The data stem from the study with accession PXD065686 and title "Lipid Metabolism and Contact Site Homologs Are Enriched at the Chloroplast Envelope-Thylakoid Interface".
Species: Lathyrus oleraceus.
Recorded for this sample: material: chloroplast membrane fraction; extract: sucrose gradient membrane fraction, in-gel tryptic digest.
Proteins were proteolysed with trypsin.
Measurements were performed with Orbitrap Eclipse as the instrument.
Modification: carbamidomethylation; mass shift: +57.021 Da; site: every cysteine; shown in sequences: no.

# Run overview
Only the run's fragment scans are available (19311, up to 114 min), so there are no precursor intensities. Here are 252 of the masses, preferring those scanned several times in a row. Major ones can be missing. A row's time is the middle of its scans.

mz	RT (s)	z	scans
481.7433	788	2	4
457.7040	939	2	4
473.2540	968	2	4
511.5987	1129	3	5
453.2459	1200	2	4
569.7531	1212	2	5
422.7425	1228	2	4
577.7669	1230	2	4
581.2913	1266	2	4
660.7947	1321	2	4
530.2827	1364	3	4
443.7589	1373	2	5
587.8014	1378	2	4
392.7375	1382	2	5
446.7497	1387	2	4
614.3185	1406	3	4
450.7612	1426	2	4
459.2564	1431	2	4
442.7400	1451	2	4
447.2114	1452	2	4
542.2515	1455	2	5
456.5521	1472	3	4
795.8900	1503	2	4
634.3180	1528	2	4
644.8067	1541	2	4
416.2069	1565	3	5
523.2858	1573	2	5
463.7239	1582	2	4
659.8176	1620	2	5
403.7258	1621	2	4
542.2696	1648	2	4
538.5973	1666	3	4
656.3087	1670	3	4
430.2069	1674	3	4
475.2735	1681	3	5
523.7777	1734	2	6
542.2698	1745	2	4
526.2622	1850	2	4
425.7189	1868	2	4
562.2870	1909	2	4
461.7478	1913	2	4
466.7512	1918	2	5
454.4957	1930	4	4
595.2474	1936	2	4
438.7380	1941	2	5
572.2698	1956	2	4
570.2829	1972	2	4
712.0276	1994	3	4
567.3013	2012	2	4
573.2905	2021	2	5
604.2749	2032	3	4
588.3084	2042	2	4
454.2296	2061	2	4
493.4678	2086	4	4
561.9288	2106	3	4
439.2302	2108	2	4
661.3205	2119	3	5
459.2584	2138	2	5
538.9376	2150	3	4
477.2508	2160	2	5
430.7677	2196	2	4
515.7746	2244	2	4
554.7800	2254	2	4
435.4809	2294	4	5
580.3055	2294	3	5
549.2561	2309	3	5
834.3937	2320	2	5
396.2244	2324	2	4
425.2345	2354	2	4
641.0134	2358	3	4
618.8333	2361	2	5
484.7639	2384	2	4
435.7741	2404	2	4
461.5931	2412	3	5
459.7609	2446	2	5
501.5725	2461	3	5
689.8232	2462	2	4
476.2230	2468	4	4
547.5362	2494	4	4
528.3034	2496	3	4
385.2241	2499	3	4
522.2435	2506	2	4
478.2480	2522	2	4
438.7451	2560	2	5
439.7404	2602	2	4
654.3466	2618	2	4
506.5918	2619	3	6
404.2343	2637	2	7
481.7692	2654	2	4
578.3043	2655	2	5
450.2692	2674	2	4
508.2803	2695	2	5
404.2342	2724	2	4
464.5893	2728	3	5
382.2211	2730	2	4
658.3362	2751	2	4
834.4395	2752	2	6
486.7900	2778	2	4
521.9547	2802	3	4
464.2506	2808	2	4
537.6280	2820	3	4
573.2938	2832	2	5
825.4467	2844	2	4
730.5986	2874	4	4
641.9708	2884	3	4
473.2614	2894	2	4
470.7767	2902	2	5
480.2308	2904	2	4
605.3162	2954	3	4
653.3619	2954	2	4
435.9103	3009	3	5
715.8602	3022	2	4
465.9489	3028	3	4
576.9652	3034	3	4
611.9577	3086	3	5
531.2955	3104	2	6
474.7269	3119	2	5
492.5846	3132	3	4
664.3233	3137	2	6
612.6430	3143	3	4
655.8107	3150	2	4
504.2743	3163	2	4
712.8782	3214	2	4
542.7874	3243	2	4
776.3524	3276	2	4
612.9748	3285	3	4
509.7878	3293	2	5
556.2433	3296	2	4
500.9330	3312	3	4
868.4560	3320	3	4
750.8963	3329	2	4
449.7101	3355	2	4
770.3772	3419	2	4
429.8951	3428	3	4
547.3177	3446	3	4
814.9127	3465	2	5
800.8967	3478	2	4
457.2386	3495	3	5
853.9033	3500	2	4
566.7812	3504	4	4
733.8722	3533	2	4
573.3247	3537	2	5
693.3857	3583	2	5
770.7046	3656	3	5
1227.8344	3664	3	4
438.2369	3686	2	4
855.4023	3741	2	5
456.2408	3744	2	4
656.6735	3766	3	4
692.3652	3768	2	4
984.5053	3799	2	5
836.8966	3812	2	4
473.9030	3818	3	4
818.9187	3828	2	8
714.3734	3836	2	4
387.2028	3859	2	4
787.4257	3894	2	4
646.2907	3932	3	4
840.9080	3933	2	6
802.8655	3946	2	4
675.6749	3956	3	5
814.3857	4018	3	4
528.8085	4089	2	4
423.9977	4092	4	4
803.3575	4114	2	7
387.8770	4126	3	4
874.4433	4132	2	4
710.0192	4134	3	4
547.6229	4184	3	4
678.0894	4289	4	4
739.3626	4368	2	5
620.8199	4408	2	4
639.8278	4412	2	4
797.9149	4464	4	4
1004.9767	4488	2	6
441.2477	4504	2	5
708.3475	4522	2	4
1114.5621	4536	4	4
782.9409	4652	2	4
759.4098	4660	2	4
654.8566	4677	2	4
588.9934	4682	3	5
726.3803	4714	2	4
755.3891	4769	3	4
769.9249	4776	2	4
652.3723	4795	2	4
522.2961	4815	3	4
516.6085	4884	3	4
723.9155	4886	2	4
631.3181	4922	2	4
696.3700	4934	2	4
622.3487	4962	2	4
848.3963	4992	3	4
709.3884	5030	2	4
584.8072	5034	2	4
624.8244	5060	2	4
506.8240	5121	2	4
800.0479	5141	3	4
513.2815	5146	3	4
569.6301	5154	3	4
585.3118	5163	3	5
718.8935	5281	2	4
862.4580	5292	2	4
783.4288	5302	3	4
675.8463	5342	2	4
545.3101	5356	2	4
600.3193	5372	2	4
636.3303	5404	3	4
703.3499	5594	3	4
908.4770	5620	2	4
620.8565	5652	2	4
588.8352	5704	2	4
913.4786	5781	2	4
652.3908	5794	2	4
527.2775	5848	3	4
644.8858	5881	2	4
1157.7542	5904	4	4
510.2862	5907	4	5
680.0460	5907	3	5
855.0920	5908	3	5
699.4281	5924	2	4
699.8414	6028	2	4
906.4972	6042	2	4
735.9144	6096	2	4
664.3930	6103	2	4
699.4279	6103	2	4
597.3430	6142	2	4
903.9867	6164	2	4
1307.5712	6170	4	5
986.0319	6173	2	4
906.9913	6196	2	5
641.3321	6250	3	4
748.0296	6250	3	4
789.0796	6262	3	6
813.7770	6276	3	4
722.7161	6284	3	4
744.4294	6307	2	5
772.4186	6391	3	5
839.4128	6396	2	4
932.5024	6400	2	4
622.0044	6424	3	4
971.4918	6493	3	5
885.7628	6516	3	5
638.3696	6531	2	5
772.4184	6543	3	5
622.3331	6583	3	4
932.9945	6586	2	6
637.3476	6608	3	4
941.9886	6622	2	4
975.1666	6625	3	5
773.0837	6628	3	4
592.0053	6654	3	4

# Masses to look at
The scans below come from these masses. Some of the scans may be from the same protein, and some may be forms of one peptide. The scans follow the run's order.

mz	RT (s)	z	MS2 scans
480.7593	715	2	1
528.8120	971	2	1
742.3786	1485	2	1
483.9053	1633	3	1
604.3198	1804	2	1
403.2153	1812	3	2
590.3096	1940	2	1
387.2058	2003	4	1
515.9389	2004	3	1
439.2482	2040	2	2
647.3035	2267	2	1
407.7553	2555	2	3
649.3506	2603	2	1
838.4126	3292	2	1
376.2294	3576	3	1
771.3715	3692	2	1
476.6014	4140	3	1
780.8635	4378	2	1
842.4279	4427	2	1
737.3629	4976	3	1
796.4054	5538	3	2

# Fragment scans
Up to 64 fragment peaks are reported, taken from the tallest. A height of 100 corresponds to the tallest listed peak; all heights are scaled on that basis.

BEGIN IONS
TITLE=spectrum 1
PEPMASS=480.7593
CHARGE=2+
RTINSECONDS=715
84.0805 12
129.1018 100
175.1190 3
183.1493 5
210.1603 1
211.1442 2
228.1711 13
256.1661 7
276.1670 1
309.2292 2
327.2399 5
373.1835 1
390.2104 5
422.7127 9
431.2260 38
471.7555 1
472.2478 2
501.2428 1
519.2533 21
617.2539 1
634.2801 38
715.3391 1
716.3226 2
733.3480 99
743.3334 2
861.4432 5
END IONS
Peak assignments:
733.3480	y6
431.2260	y7++
634.2801	y5
519.2533	y4
228.1711	b2
84.0805	Imm-K-NH3
422.7127	y7-NH3++
327.2399	b3
390.2104	y3
861.4432	y7
175.1190	y1
211.1442	b2-NH3
472.2478	prec-NH3++
309.2292	b3-H2O
716.3226	y6-NH3
617.2539	y5-NH3
373.1835	y3-NH3
715.3391	y6-H2O
501.2428	y4-H2O
276.1670	y2
210.1603	b2-H2O
471.7555	prec-H2O++
ID: VKVDENTR
Confidence: 0.99
Could also be: -
From: Large ribosomal subunit protein uL6c (KIW84_012907, A0A9D5GXB0)

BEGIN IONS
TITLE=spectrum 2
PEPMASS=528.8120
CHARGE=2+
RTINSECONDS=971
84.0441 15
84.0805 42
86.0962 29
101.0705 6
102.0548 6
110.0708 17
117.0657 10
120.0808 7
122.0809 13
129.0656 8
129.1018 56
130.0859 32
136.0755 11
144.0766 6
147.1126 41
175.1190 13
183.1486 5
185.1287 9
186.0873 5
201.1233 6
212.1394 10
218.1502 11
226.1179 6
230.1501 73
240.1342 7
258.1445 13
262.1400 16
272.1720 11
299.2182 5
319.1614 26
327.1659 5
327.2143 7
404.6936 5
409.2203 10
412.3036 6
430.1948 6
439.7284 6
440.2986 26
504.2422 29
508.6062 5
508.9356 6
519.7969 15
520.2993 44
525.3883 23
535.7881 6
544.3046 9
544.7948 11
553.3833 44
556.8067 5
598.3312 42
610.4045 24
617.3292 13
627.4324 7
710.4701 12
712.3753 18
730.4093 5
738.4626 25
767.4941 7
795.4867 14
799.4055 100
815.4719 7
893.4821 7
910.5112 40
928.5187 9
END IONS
Peak assignments:
129.1018	y1-H2O
520.2993	prec-NH3++
553.3833	b5
84.0805	Imm-K-NH3
147.1126	y1
910.5112	b9
130.0859	y1-NH3
86.0962	Imm-L/I
504.2422	y5
319.1614	y3
440.2986	b4
738.4626	b7
610.4045	b6
525.3883	a5
262.1400	y2
84.0441	Imm-Q-NH3
795.4867	b8
617.3292	y6
710.4701	a7
893.4821	b9-NH3
327.2143	b3
767.4941	a8
430.1948	y4-NH3
412.3036	a4
101.0705	Imm-Q
186.0873	internal GQ
730.4093	y7
299.2182	a3
ID: RAVLIGQGDK
Confidence: 0.99
Could also be: -
From: NAD(P)-binding domain-containing protein (KIW84_022209, A0A9D4YBX7)

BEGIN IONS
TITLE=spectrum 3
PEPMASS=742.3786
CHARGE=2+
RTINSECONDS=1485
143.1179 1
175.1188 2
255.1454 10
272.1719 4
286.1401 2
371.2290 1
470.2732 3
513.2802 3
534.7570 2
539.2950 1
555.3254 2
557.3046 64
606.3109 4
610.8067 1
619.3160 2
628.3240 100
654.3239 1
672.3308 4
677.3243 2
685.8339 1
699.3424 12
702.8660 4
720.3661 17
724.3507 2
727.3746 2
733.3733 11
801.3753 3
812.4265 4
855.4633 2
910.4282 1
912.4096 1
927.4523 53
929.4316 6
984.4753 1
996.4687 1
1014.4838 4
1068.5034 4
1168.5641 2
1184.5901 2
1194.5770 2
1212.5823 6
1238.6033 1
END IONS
Peak assignments:
628.3240	y11++
557.3046	y5
927.4523	b8
733.3733	prec-H2O++
255.1454	y2-NH3
929.4316	y8
1212.5823	b11
672.3308	y6
1014.4838	b9
272.1719	y2
812.4265	b7
1068.5034	y9-NH3
470.2732	y4
801.3753	y7
286.1401	b3
175.1188	y1
555.3254	b5
619.3160	y11-H2O++
677.3243	y12-NH3++
1184.5901	a11
1194.5770	b11-H2O
534.7570	y9-NH3++
910.4282	b8-NH3
539.2950	y5-H2O
685.8339	y12++
996.4687	b9-H2O
1238.6033	y11-NH3
654.3239	y6-H2O
912.4096	y8-NH3
ID: LDGLRQEDSPTPR
Confidence: 0.99
Could also be: -
From: ABC transporter B member 28 (KIW84_013051, A0A9D5GX69)

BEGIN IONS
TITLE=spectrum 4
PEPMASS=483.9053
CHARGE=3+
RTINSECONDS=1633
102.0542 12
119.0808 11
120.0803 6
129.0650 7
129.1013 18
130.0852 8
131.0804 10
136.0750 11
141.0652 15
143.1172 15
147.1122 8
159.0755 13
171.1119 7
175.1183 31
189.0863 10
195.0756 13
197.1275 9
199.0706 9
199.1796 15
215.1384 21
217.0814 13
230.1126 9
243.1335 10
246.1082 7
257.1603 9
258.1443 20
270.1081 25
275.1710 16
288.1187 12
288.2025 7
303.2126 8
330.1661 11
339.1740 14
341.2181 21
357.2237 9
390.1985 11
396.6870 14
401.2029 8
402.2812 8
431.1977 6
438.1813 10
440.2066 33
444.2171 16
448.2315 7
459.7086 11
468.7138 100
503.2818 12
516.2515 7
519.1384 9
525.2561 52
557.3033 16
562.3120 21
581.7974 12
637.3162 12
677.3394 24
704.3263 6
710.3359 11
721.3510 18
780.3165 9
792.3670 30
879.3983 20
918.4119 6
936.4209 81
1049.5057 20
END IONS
Peak assignments:
468.7138	y8++
936.4209	y8
525.2561	y9++
440.2066	y7++
175.1183	y1
792.3670	y6
270.1081	b3-H2O
677.3394	y5
215.1384	internal EL-CO
562.3120	y4
258.1443	internal LGS
1049.5057	y9
879.3983	y7
141.0652	b2-H2O
143.1172	internal LG-CO
396.6870	y6++
339.1740	y5++
217.0814	internal SE
159.0755	b2
581.7974	y10++
102.0542	Imm-E
637.3162	y11-H2O++
288.1187	b3
459.7086	y8-H2O++
330.1661	y5-H2O++
243.1335	internal EL
131.0804	a2
189.0863	internal SE-CO
199.0706	internal SE-H2O
401.2029	b4
303.2126	y2
402.2812	y3
171.1119	internal LG
516.2515	y9-H2O++
918.4119	y8-H2O
431.1977	y7-H2O++
ID: ASELLGSDDCVKR
Confidence: 0.99
Could also be: -
From: Uncharacterized protein (KIW84_032157, A0A9D4XUD1)

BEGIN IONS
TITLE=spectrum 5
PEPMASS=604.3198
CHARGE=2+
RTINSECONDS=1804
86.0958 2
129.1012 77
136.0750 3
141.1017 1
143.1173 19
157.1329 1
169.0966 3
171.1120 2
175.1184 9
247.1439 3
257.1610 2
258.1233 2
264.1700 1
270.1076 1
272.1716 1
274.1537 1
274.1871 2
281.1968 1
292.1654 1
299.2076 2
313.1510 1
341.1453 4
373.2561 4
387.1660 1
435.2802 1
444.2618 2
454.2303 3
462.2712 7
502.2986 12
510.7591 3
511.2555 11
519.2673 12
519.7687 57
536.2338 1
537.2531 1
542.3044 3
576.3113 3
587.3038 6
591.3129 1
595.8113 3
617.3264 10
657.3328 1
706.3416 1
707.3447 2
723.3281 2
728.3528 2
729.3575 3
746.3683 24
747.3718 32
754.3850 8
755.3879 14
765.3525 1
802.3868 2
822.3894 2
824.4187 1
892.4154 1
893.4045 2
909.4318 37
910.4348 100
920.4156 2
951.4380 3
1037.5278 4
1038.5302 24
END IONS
Peak assignments:
909.4318	y7
746.3683	y6
143.1173	a2
502.2986	y4
519.2673	y8++
617.3264	y5
175.1184	y1
462.2712	b4
373.2561	y3
1037.5278	y8
510.7591	y8-NH3++
595.8113	prec-NH3++
136.0750	Imm-Y
86.0958	Imm-L/I
444.2618	b4-H2O
299.2076	b3
728.3528	y6-H2O
274.1871	y2
257.1610	y2-NH3
171.1120	b2
281.1968	b3-H2O
706.3416	b6
536.2338	internal KYED
591.3129	b5
ID: GIKYEDEVVR
Confidence: 0.99
Could also be: -
From: Large ribosomal subunit protein uL6c (KIW84_012907, A0A9D5GXB0)

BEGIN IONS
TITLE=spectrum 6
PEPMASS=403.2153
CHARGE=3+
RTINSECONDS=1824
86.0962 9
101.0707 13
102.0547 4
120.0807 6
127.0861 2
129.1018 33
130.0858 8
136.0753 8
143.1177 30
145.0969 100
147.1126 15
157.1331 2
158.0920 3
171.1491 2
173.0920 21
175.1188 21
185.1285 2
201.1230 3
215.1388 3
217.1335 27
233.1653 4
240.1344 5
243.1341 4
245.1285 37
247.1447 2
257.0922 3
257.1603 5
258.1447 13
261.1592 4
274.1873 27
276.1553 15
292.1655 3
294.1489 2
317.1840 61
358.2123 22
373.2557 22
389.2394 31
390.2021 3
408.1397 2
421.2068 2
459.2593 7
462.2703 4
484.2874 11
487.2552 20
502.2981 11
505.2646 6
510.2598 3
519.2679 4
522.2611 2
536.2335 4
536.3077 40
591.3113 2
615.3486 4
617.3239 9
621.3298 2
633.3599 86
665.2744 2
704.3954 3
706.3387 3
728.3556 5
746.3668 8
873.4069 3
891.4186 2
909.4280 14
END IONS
Same neutral mass as scan 5, in a different charge state and at about the same time. Recurring here: that scan's y1, y2, y3, y4, y5, y6, y7 and y8++.
Peak assignments:
143.1177	a2
274.1873	y2
373.2557	y3
175.1188	y1
909.4280	y7
502.2981	y4
484.2874	y4-H2O
86.0962	Imm-L/I
617.3239	y5
136.0753	Imm-Y
746.3668	y6
257.1603	y2-NH3
728.3556	y6-H2O
102.0547	Imm-E
536.2335	internal KYED
519.2679	y8++
462.2703	b4
706.3387	b6
510.2598	y8-H2O++
158.0920	y1-NH3
891.4186	y7-H2O
591.3113	b5
421.2068	internal KYE
408.1397	internal YED
ID: GIKYEDEVVR
Confidence: 0.99
Could also be: -
From: Large ribosomal subunit protein uL6c (KIW84_012907, A0A9D5GXB0)

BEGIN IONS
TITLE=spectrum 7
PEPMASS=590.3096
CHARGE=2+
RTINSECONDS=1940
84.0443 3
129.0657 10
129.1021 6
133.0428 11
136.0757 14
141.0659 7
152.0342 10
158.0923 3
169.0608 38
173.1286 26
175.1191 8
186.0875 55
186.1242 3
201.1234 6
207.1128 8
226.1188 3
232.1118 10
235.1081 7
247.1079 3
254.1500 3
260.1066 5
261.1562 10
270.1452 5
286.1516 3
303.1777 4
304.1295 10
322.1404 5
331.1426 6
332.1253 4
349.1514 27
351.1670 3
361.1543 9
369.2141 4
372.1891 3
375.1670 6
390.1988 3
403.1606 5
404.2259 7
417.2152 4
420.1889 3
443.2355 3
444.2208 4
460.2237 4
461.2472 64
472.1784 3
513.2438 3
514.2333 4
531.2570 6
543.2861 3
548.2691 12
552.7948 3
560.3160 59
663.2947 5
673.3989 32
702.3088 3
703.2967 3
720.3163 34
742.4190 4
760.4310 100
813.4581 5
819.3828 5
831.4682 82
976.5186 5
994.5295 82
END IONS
Peak assignments:
760.4310	y7
994.5295	y9
831.4682	y8
461.2472	y4
560.3160	y5
186.0875	b2
169.0608	b2-NH3
673.3989	y6
349.1514	b3
136.0757	Imm-Y
304.1295	internal YAS-H2O
207.1128	internal YA-CO
175.1191	y1
235.1081	internal YA
404.2259	y3
331.1426	b3-H2O
322.1404	internal YAS
813.4581	y8-H2O
403.1606	b4-NH3
976.5186	y9-H2O
303.1777	y2
332.1253	b3-NH3
742.4190	y7-H2O
444.2208	y4-NH3
420.1889	b4
543.2861	y5-NH3
443.2355	y4-H2O
158.0923	a2
84.0443	Imm-Q-NH3
286.1516	y2-NH3
552.7948	y10-H2O++
ID: GQYASLVGTQR
Confidence: 0.99
Could also be: -
From: ABC transporter B member 28 (KIW84_013051, A0A9D5GX69)
Probable second peptide in the scan: SLCVACGSNVGDGTENK [z=3] - b2 201.1234, y2 261.1562, b3 361.1543, y3 390.1988, b4 460.2237, b5 531.2570, y5 548.2691, y6 663.2947, y7 720.3163, y8 819.3828

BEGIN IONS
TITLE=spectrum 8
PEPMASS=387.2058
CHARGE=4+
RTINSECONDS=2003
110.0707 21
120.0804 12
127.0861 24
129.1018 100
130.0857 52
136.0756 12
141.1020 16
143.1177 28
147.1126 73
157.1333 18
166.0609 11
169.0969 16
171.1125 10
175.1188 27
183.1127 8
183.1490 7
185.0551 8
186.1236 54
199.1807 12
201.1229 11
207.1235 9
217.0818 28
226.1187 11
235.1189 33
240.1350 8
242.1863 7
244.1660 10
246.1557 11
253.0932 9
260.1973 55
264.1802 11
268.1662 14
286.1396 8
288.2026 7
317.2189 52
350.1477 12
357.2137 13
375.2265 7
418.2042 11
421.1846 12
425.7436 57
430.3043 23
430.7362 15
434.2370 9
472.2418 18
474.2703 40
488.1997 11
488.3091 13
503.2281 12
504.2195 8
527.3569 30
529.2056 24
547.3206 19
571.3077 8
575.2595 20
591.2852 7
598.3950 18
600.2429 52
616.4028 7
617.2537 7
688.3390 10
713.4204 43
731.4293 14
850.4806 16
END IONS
Peak assignments:
129.1018	y1-H2O
147.1126	y1
260.1973	y2
130.0857	y1-NH3
713.4204	y6-H2O
472.2418	b4
598.3950	y5-H2O
731.4293	y6
488.3091	y4
357.2137	b3
350.1477	b6-NH3++
488.1997	internal KEDD
616.4028	y5
375.2265	y3
242.1863	y2-H2O
ID: VKEDDEVDKLDIK
Confidence: 0.99
Could also be: -
From: CCHC-type domain-containing protein (KIW84_043917, A0A9D5APQ1)
Probable second peptide in the scan: NVPHDAPLGLK [z=3] - y3 317.2189, y4 430.3043, y5 527.3569, y8 850.4806

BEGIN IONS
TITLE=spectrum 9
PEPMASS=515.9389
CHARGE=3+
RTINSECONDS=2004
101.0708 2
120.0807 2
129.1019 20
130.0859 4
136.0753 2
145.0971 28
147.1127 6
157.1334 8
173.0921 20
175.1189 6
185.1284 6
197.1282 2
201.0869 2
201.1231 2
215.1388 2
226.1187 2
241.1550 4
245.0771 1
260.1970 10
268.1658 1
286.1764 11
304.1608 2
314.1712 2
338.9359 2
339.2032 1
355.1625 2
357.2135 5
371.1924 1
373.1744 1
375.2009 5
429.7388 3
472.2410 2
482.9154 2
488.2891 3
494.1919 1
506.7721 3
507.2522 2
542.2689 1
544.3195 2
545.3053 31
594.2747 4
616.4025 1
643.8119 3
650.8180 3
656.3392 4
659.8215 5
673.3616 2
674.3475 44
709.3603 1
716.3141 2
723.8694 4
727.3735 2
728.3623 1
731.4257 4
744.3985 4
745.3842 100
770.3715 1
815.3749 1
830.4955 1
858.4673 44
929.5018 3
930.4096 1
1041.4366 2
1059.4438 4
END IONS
Same neutral mass as scan 8, in a different charge state and at about the same time. Shared peaks include scan 8's b3, b4, y1, y2, y5 and y6.
Peak assignments:
129.1019	y1-H2O
260.1970	y2
147.1127	y1
659.8215	y11++
357.2135	b3
723.8694	y12++
130.0859	y1-NH3
731.4257	y6
650.8180	y11-H2O++
643.8119	b11++
472.2410	b4
716.3141	b6
482.9154	y12+++
815.3749	b7
339.2032	b3-H2O
616.4025	y5
830.4955	y7
930.4096	b8
ID: VKEDDEVDKLDIK
Confidence: 0.90
Could also be: -
From: CCHC-type domain-containing protein (KIW84_043917, A0A9D5APQ1)

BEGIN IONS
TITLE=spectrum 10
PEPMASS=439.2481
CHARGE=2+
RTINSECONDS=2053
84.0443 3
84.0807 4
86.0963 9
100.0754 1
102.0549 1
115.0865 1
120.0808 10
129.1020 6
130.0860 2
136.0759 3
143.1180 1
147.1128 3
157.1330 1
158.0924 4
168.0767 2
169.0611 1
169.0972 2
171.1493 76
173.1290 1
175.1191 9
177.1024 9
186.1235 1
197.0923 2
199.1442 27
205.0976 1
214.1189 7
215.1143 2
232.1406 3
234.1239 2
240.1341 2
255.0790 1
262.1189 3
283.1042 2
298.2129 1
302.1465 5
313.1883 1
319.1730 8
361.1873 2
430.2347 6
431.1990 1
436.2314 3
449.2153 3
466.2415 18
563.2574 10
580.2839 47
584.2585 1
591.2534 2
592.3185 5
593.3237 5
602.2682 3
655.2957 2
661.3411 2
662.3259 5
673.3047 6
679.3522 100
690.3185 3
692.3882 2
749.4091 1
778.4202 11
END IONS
Peak assignments:
679.3522	y6
171.1493	a2
580.2839	y5
199.1442	b2
466.2415	y4
778.4202	y7
563.2574	y5-NH3
120.0808	Imm-F
175.1191	y1
319.1730	y3
214.1189	internal VN
662.3259	y6-NH3
302.1465	y3-NH3
158.0924	y1-NH3
449.2153	y4-NH3
262.1189	internal NF
232.1406	y2
361.1873	internal VNF
661.3411	y6-H2O
234.1239	internal NF-CO
215.1143	y2-NH3
313.1883	internal VVN
186.1235	internal VN-CO
298.2129	b3
ID: VVVNFSGR
Confidence: 0.99
Could also be: -
From: Tryptophan synthase (KIW84_055048, A0A9D5AKV4)

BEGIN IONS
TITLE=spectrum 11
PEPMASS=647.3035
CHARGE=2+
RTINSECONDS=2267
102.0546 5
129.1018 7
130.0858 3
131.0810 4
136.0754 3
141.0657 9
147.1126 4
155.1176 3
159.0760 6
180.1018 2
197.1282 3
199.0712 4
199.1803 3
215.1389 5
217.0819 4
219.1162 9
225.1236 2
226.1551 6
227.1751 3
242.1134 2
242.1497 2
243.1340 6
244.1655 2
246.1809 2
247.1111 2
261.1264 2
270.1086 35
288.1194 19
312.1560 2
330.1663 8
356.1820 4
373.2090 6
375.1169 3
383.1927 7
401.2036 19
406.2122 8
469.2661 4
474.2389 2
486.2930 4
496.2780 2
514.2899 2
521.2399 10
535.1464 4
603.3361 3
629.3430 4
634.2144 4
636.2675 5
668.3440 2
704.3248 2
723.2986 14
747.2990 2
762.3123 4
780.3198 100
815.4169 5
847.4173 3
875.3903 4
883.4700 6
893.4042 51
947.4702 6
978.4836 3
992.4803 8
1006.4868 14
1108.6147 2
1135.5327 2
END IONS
Compared with scan 4, this peptide measures about 156.10 Da lighter. The peaks in common include that scan's b2, b3 and b4. Shifted by that mass: that scan's y2 to 147.1126 (y1 here), y3 to 246.1809 (y2 here), y4 to 406.2122 (y3 here), y5 to 521.2399 (y4 here), y6 to 636.2675 (y5 here).
Peak assignments:
780.3198	y7
893.4042	y8
270.1086	b3-H2O
288.1194	b3
401.2036	b4
723.2986	y6
1006.4868	y9
521.2399	y4
141.0657	b2-H2O
406.2122	y3
330.1663	internal SEL
129.1018	y1-H2O
383.1927	b4-H2O
159.0760	b2
373.2090	a4
243.1340	internal EL
636.2675	y5
102.0546	Imm-E
215.1389	internal EL-CO
875.3903	y8-H2O
147.1126	y1
199.0712	internal SE-H2O
486.2930	a5
762.3123	y7-H2O
217.0819	internal SE
131.0810	a2
199.1803	internal LL-CO
130.0858	y1-NH3
375.1169	internal GSDD
227.1751	internal LL
312.1560	internal SEL-H2O
1135.5327	y10
246.1809	y2
496.2780	b5-H2O
225.1236	internal EL-H2O
514.2899	b5
ID: ASELLGSDDCVK
Confidence: 0.99
Could also be: -
From: Uncharacterized protein (KIW84_032157, A0A9D4XUD1)

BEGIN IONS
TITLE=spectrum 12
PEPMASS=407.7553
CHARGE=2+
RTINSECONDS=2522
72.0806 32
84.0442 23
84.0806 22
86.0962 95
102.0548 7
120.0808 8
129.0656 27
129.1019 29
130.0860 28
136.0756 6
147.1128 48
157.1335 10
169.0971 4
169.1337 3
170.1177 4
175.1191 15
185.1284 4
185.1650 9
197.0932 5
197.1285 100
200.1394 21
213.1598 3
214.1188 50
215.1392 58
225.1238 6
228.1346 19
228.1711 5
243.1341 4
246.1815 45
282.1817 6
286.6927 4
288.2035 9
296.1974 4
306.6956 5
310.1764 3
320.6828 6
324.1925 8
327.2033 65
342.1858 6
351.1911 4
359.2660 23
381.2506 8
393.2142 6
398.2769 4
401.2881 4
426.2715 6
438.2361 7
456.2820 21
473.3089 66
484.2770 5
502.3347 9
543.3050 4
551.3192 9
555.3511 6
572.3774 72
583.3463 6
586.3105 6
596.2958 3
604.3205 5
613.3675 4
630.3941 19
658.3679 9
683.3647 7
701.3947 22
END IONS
Peak assignments:
86.0962	Imm-L/I
572.3774	y5
473.3089	y4
327.2033	internal IVN
215.1392	a2
214.1188	internal VN
147.1128	y1
246.1815	y2
72.0806	Imm-V
129.1019	y1-H2O
130.0860	y1-NH3
84.0442	Imm-E-H2O
359.2660	y3
84.0806	Imm-K-NH3
456.2820	y4-NH3
200.1394	internal NL-CO
228.1346	internal NL
185.1650	internal IV-CO
551.3192	b5-H2O
324.1925	b3-H2O
438.2361	b4-H2O
102.0548	a1
426.2715	internal VNLV
555.3511	y5-NH3
225.1238	b2-H2O
228.1711	y2-H2O
243.1341	b2
286.6927	y5++
213.1598	internal IV
ID: EIVNLVK
Confidence: 0.98
Could also be: -
From: Uroporphyrinogen decarboxylase (KIW84_056662, A0A9D4X3U2)

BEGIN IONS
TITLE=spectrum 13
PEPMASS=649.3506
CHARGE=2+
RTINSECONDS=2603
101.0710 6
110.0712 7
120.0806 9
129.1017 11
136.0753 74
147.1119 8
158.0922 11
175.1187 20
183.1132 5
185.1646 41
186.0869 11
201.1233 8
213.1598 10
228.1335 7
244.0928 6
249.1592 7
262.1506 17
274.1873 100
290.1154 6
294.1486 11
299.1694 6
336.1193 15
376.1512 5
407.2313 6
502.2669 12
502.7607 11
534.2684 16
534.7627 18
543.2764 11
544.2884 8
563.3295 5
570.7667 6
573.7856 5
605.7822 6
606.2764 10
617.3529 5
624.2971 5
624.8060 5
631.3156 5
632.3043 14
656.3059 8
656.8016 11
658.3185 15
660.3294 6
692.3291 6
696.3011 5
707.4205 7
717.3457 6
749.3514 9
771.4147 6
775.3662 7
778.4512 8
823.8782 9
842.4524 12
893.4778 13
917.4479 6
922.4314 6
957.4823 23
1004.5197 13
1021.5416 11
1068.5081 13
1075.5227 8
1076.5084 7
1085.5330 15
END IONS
Peak assignments:
185.1646	a2
957.4823	y8
534.7627	y9-NH3++
534.2684	y9-H2O++
1085.5330	y9
1068.5081	y9-NH3
893.4778	y8-CH4SO
842.4524	y7
543.2764	y9++
1021.5416	y9-CH4SO
294.1486	y2
129.1017	y1-H2O
213.1598	b2
544.2884	y4
147.1119	y1
778.4512	y7-CH4SO
707.4205	y6-CH4SO
110.0712	Imm-H
299.1694	internal ALN
101.0710	Imm-Q
407.2313	y3
771.4147	y6
617.3529	prec-CH4SO++
ID: LVQDALNHLM[+15.9949]K
Confidence: 0.99
Could also be: -
From: ABC transporter B member 28 (KIW84_013051, A0A9D5GX69)

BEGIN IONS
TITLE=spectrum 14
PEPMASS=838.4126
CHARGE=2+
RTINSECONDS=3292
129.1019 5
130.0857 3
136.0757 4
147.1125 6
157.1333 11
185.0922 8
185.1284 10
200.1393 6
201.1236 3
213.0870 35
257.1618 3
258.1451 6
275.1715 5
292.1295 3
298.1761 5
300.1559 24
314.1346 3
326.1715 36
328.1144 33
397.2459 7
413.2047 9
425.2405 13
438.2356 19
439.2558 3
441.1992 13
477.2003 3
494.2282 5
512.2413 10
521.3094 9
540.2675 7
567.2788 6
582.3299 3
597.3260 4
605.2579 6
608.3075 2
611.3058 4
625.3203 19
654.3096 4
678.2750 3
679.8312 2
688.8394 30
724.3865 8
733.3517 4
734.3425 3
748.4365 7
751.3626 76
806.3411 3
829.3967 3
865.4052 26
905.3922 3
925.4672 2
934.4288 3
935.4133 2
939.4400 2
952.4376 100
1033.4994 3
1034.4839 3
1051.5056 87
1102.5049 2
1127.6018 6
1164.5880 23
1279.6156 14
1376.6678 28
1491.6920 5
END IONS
Peak assignments:
952.4376	y8
1051.5056	y9
751.3626	y6
326.1715	internal PDI
213.0870	internal DP
328.1144	internal DPD
688.8394	y12++
1376.6678	y12
865.4052	y7
300.1559	b3
1164.5880	y10
438.2356	y3
625.3203	b6
1279.6156	y11
425.2405	internal PDIV
441.1992	internal DPDI
157.1333	a2
185.1284	b2
724.3865	b7
185.0922	internal PS
567.2788	y4
147.1125	y1
258.1451	y2-NH3
605.2579	internal PSEYQ
1491.6920	y13
275.1715	y2
494.2282	b5-H2O
129.1019	y1-H2O
654.3096	y5
597.3260	a6
733.3517	y6-H2O
136.0757	Imm-Y
292.1295	internal YQ
314.1346	internal PSE
1033.4994	y9-H2O
130.0857	y1-NH3
934.4288	y8-H2O
734.3425	y6-NH3
257.1618	y2-H2O
1034.4839	y9-NH3
477.2003	internal PSEY
935.4133	y8-NH3
925.4672	b9
679.8312	y12-H2O++
ID: LADPDIVSNPSEYQK
Confidence: 0.99
Could also be: -
From: Peptide chain release factor apg3 (KIW84_031039, A0A9D4XRE0)

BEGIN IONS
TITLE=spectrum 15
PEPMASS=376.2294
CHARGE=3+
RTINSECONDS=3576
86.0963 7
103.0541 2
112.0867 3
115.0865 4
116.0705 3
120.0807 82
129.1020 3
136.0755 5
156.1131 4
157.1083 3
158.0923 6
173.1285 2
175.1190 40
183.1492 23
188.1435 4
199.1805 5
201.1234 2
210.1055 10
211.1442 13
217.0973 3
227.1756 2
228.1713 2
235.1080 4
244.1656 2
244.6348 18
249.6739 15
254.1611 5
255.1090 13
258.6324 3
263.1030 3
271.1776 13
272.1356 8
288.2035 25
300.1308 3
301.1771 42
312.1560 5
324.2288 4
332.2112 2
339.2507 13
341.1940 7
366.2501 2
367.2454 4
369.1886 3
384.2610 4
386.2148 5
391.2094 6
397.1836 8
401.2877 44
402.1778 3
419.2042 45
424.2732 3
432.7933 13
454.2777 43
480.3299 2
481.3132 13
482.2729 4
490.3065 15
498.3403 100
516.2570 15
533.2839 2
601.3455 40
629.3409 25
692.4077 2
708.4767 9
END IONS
Peak assignments:
498.3403	y4
120.0807	Imm-F
419.2042	b3
401.2877	y3
601.3455	a5
175.1190	y1
288.2035	y2
629.3409	b5
183.1492	internal PI-CO
516.2570	b4
249.6739	y4++
490.3065	y8++
271.1776	y2-NH3
211.1442	internal PI
432.7933	y7++
481.3132	y4-NH3
210.1055	b3++
708.4767	y6
272.1356	internal DR
86.0963	Imm-L/I
158.0923	y1-NH3
391.2094	a3
199.1805	internal LL-CO
254.1611	internal RP
384.2610	y3-NH3
235.1080	a2
482.2729	internal DRPI
324.2288	internal IPL
367.2454	internal RPI
263.1030	b2
157.1083	y1-H2O
258.6324	b4++
112.0867	Imm-R-NH3
402.1778	b3-NH3
369.1886	internal DRP
227.1756	internal LL
480.3299	y4-H2O
ID: FDRPIPLLR
Confidence: 0.99
Could also be: -
From: Uncharacterized protein (KIW84_032157, A0A9D4XUD1)

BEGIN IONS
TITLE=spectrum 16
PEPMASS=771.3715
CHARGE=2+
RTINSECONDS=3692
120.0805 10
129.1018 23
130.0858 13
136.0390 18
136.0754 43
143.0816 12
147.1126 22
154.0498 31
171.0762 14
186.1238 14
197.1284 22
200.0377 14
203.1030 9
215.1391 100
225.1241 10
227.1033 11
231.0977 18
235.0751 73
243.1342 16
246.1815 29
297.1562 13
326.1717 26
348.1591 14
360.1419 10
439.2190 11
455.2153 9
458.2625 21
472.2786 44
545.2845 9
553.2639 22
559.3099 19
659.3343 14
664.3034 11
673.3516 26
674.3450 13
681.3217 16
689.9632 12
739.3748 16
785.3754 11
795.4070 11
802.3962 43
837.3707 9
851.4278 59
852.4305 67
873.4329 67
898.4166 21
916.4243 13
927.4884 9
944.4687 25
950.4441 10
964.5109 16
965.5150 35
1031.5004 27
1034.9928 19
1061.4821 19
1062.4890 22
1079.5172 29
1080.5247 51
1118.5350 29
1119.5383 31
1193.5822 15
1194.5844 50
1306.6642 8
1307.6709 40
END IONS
Peak assignments: no ion series assigned
ID: unidentified

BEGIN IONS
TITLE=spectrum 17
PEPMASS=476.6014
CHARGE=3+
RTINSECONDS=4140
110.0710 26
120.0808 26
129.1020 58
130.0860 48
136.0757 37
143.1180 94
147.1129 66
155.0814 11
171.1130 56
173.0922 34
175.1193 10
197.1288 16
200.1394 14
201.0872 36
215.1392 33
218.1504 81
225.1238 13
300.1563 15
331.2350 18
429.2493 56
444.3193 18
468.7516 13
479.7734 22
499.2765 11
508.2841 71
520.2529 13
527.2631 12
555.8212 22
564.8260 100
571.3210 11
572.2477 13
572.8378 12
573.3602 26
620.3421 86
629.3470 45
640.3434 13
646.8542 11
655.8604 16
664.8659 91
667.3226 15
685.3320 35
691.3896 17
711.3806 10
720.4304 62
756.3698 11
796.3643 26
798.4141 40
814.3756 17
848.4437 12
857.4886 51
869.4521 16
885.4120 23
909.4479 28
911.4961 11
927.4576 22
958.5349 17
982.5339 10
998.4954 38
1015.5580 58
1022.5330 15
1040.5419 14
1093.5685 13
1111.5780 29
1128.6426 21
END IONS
Peak assignments:
564.8260	y10++
143.1180	a2
664.8659	y12++
620.3421	y11-H2O++
218.1504	y2
508.2841	y9++
147.1129	y1
720.4304	y6
1015.5580	y9
129.1020	y1-H2O
171.1130	b2
429.2493	y7++
857.4886	y7
130.0860	y1-NH3
629.3470	y11++
201.0872	internal AE
173.0922	internal AE-CO
110.0710	Imm-H
120.0808	Imm-F
573.3602	y5
555.8212	y10-H2O++
479.7734	y8++
1128.6426	y10
331.2350	y3
444.3193	y4
958.5349	y8
655.8604	y12-H2O++
300.1563	b3
200.1394	y2-H2O
527.2631	internal HFEL
499.2765	y9-H2O++
ID: VAELGTHFELLAK
Confidence: 0.99
Could also be: -
From: ABC transporter B member 28 (KIW84_013051, A0A9D5GX69)

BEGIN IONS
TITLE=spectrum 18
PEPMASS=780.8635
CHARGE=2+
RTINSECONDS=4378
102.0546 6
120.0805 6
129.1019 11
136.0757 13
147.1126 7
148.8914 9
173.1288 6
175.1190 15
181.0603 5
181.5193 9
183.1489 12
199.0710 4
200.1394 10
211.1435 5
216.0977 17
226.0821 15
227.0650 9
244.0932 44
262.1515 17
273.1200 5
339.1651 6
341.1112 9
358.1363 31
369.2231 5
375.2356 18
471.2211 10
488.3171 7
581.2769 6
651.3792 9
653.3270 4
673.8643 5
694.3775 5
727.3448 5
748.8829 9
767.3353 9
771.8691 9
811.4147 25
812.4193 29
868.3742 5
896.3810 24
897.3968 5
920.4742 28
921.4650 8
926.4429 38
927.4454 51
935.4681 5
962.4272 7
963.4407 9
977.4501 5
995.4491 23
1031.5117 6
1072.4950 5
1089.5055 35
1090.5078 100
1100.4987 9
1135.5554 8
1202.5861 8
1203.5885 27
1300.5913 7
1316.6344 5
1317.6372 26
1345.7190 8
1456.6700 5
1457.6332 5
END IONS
Peak assignments:
1090.5078	y8 isotope
927.4454	y7 isotope
244.0932	b2
926.4429	y7
1089.5055	y8
358.1363	b3
812.4193	y6 isotope
1203.5885	y9 isotope
1317.6372	y10 isotope
811.4147	y6
375.2356	y3
262.1515	y2
216.0977	a2
175.1190	y1
226.0821	b2-H2O
136.0757	Imm-Y
471.2211	b4
651.3792	y5
341.1112	b3-NH3
227.0650	b2-NH3
1202.5861	y9
488.3171	y4
102.0546	Imm-E
1316.6344	y10
ID: NENLYDCYILSR isolated at M+1
Confidence: 0.99
Could also be: -
From: Uncharacterized protein (KIW84_046320, A0A9D4XL04)

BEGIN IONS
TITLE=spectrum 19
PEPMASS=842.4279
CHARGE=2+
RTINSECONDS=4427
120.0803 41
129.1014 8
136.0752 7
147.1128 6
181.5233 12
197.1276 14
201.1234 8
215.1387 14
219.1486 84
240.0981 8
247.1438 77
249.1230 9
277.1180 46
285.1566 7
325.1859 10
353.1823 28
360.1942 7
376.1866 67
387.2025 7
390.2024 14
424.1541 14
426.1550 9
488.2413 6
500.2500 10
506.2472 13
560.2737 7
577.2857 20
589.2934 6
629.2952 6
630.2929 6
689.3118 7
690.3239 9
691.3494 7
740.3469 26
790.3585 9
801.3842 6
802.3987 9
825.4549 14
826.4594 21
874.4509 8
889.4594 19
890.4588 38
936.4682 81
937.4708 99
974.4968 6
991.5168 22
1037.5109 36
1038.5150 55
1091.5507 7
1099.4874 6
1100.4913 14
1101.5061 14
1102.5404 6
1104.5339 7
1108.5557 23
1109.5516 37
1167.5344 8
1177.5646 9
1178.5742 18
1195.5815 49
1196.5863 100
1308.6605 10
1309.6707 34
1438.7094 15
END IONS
Peak assignments:
219.1486	a2
936.4682	y8
247.1438	b2
376.1866	b3
1195.5815	y11
277.1180	internal FE
120.0803	Imm-F
1037.5109	y9
740.3469	y6
1108.5557	y10
577.2857	y5
1178.5742	y11-NH3
197.1276	internal PV
390.2024	internal FEI
506.2472	y4
1308.6605	y12
1177.5646	y11-H2O
249.1230	internal FE-CO
201.1234	internal IS
129.1014	y1-H2O
689.3118	internal PVYAEE
560.2737	internal PVYAE
360.1942	internal PVY
136.0752	Imm-Y
488.2413	y4-H2O
147.1128	y1
589.2934	y11-H2O++
ID: VFEISATPVYAEETK
Confidence: 0.99
Could also be: -
From: Uncharacterized protein (KIW84_046320, A0A9D4XL04)

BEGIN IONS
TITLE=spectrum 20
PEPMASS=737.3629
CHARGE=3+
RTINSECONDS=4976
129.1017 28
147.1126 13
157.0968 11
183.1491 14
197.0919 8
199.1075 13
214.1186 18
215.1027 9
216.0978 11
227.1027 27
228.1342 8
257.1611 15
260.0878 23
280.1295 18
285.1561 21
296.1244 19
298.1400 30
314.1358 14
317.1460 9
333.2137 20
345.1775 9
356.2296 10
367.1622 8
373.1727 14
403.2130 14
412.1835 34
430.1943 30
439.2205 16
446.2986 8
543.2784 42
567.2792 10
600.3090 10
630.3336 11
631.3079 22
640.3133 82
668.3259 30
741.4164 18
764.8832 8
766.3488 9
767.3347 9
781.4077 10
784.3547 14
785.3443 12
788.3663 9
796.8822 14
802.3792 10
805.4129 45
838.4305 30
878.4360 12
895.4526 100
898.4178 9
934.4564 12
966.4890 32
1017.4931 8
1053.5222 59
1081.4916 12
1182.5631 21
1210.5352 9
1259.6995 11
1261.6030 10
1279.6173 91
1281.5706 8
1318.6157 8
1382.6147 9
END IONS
Peak assignments:
805.4129	y7
129.1017	a2
285.1561	b4
333.2137	y3
741.4164	y7-CH4SO
214.1186	b3
257.1611	a4
796.8822	y14++
403.2130	y7++
147.1126	y1
934.4564	y8
1081.4916	y9
157.0968	b2
600.3090	b7-H2O
1210.5352	y10
1382.6147	y12
788.3663	y14-NH3++
446.2986	y4
1017.4931	y9-CH4SO
1281.5706	y11
228.1342	internal VGA
1318.6157	y12-CH4SO
764.8832	y14-CH4SO++
ID: GVGAVFSPITAEM[+15.9949]EPM[+15.9949]DISVK
Confidence: 0.99
Could also be: -
From: Uncharacterized protein (KIW84_046320, A0A9D4XL04)

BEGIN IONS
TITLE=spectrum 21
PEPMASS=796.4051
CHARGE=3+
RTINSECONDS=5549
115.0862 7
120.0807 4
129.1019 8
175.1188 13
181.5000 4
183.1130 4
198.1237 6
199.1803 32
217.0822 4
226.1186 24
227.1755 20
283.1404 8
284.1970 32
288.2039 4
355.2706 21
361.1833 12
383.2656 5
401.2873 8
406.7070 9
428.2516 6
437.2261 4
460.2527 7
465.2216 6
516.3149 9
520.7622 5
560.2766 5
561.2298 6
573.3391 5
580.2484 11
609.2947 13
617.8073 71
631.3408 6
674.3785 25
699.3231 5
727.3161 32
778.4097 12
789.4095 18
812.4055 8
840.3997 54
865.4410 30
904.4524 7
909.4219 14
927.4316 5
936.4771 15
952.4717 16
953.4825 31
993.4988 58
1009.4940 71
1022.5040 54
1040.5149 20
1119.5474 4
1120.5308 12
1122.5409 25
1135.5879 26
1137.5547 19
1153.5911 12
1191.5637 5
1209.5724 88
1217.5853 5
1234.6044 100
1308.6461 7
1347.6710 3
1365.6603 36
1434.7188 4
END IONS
Peak assignments:
1234.6044	y11
1009.4940	y9
617.8073	y11++
840.3997	b8
1022.5040	b10-H2O
727.3161	b7
953.4825	b9
1135.5879	b11-H2O
674.3785	y6
226.1186	internal PQ
1040.5149	b10
1137.5547	y10
789.4095	y7
952.4717	y8
609.2947	y11-NH3++
175.1188	y1
361.1833	y3
1153.5911	b11
1120.5308	y10-NH3
580.2484	b6
812.4055	a8
283.1404	internal PQG
460.2527	y4
115.0862	a2
198.1237	internal PQ-CO
561.2298	internal PQGYD
465.2216	b5
520.7622	b10++
560.2766	y10-H2O++
1217.5853	y11-NH3
573.3391	y5
699.3231	a7
437.2261	a5
120.0807	Imm-F
217.0822	internal DT
1119.5474	y10-H2O
1434.7188	y13
ID: AANAHDFIISLPQGYDTLVGER
Confidence: 0.99
Could also be: -
From: ABC transporter B member 28 (KIW84_013051, A0A9D5GX69)
Probable second peptide in the scan: LLGVSEGASFDDILR [z=2] - b2 227.1755, b3 284.1970, y2 288.2039, b4 383.2656, y3 401.2873, y4 516.3149, y5 631.3408, y6 778.4097, y7 865.4410, y8 936.4771, y9 993.4988, y10 1122.5409, y11 1209.5724, y12 1308.6461, y13 1365.6603

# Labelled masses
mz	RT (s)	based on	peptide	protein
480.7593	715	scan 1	VKVDENTR	Large ribosomal subunit protein uL6c (A0A9D5GXB0)
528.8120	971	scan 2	RAVLIGQGDK	NAD(P)-binding domain-containing protein (A0A9D4YBX7)
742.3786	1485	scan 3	LDGLRQEDSPTPR	ABC transporter B member 28 (A0A9D5GX69)
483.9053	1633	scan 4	ASELLGSDDCVKR	Uncharacterized protein (A0A9D4XUD1)
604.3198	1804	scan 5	GIKYEDEVVR	Large ribosomal subunit protein uL6c (A0A9D5GXB0)
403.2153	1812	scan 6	GIKYEDEVVR	Large ribosomal subunit protein uL6c (A0A9D5GXB0)
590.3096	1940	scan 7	GQYASLVGTQR	ABC transporter B member 28 (A0A9D5GX69)
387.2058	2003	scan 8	VKEDDEVDKLDIK	CCHC-type domain-containing protein (A0A9D5APQ1)
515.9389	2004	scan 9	VKEDDEVDKLDIK	CCHC-type domain-containing protein (A0A9D5APQ1)
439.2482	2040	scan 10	VVVNFSGR	Tryptophan synthase (A0A9D5AKV4)
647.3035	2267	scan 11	ASELLGSDDCVK	Uncharacterized protein (A0A9D4XUD1)
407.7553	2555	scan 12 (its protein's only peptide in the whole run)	EIVNLVK	Uroporphyrinogen decarboxylase (A0A9D4X3U2) (rests on one peptide)
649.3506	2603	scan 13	LVQDALNHLM[+15.9949]K	ABC transporter B member 28 (A0A9D5GX69)
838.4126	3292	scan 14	LADPDIVSNPSEYQK	Peptide chain release factor apg3 (A0A9D4XRE0)
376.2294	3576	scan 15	FDRPIPLLR	Uncharacterized protein (A0A9D4XUD1)
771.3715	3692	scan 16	unlabelled	-
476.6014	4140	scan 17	VAELGTHFELLAK	ABC transporter B member 28 (A0A9D5GX69)
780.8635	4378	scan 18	NENLYDCYILSR isolated at M+1	Uncharacterized protein (A0A9D4XL04)
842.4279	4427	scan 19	VFEISATPVYAEETK	Uncharacterized protein (A0A9D4XL04)
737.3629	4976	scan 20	GVGAVFSPITAEM[+15.9949]EPM[+15.9949]DISVK	Uncharacterized protein (A0A9D4XL04)
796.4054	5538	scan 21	AANAHDFIISLPQGYDTLVGER	ABC transporter B member 28 (A0A9D5GX69)

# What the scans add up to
- Scans 1, 5 and 6: 2 peptides of Large ribosomal subunit protein uL6c (KIW84_012907, A0A9D5GXB0). These scans cover residues 190-197 and 228-237 of its 247 residues.
- Scans 3, 7, 13, 17 and 21: 5 peptides of ABC transporter B member 28 (KIW84_013051, A0A9D5GX69). These scans cover residues 81-93, 588-609, 650-660, 688-700 and 702-712 of its 716 residues.
- Scans 4, 11 and 15: 3 peptides of Uncharacterized protein (KIW84_032157, A0A9D4XUD1). These scans cover residues 25-33 and 188-200 of its 211 residues.
- Scans 18, 19 and 20: 3 peptides of Uncharacterized protein (KIW84_046320, A0A9D4XL04). These scans cover residues 152-184 and 371-385 of its 492 residues.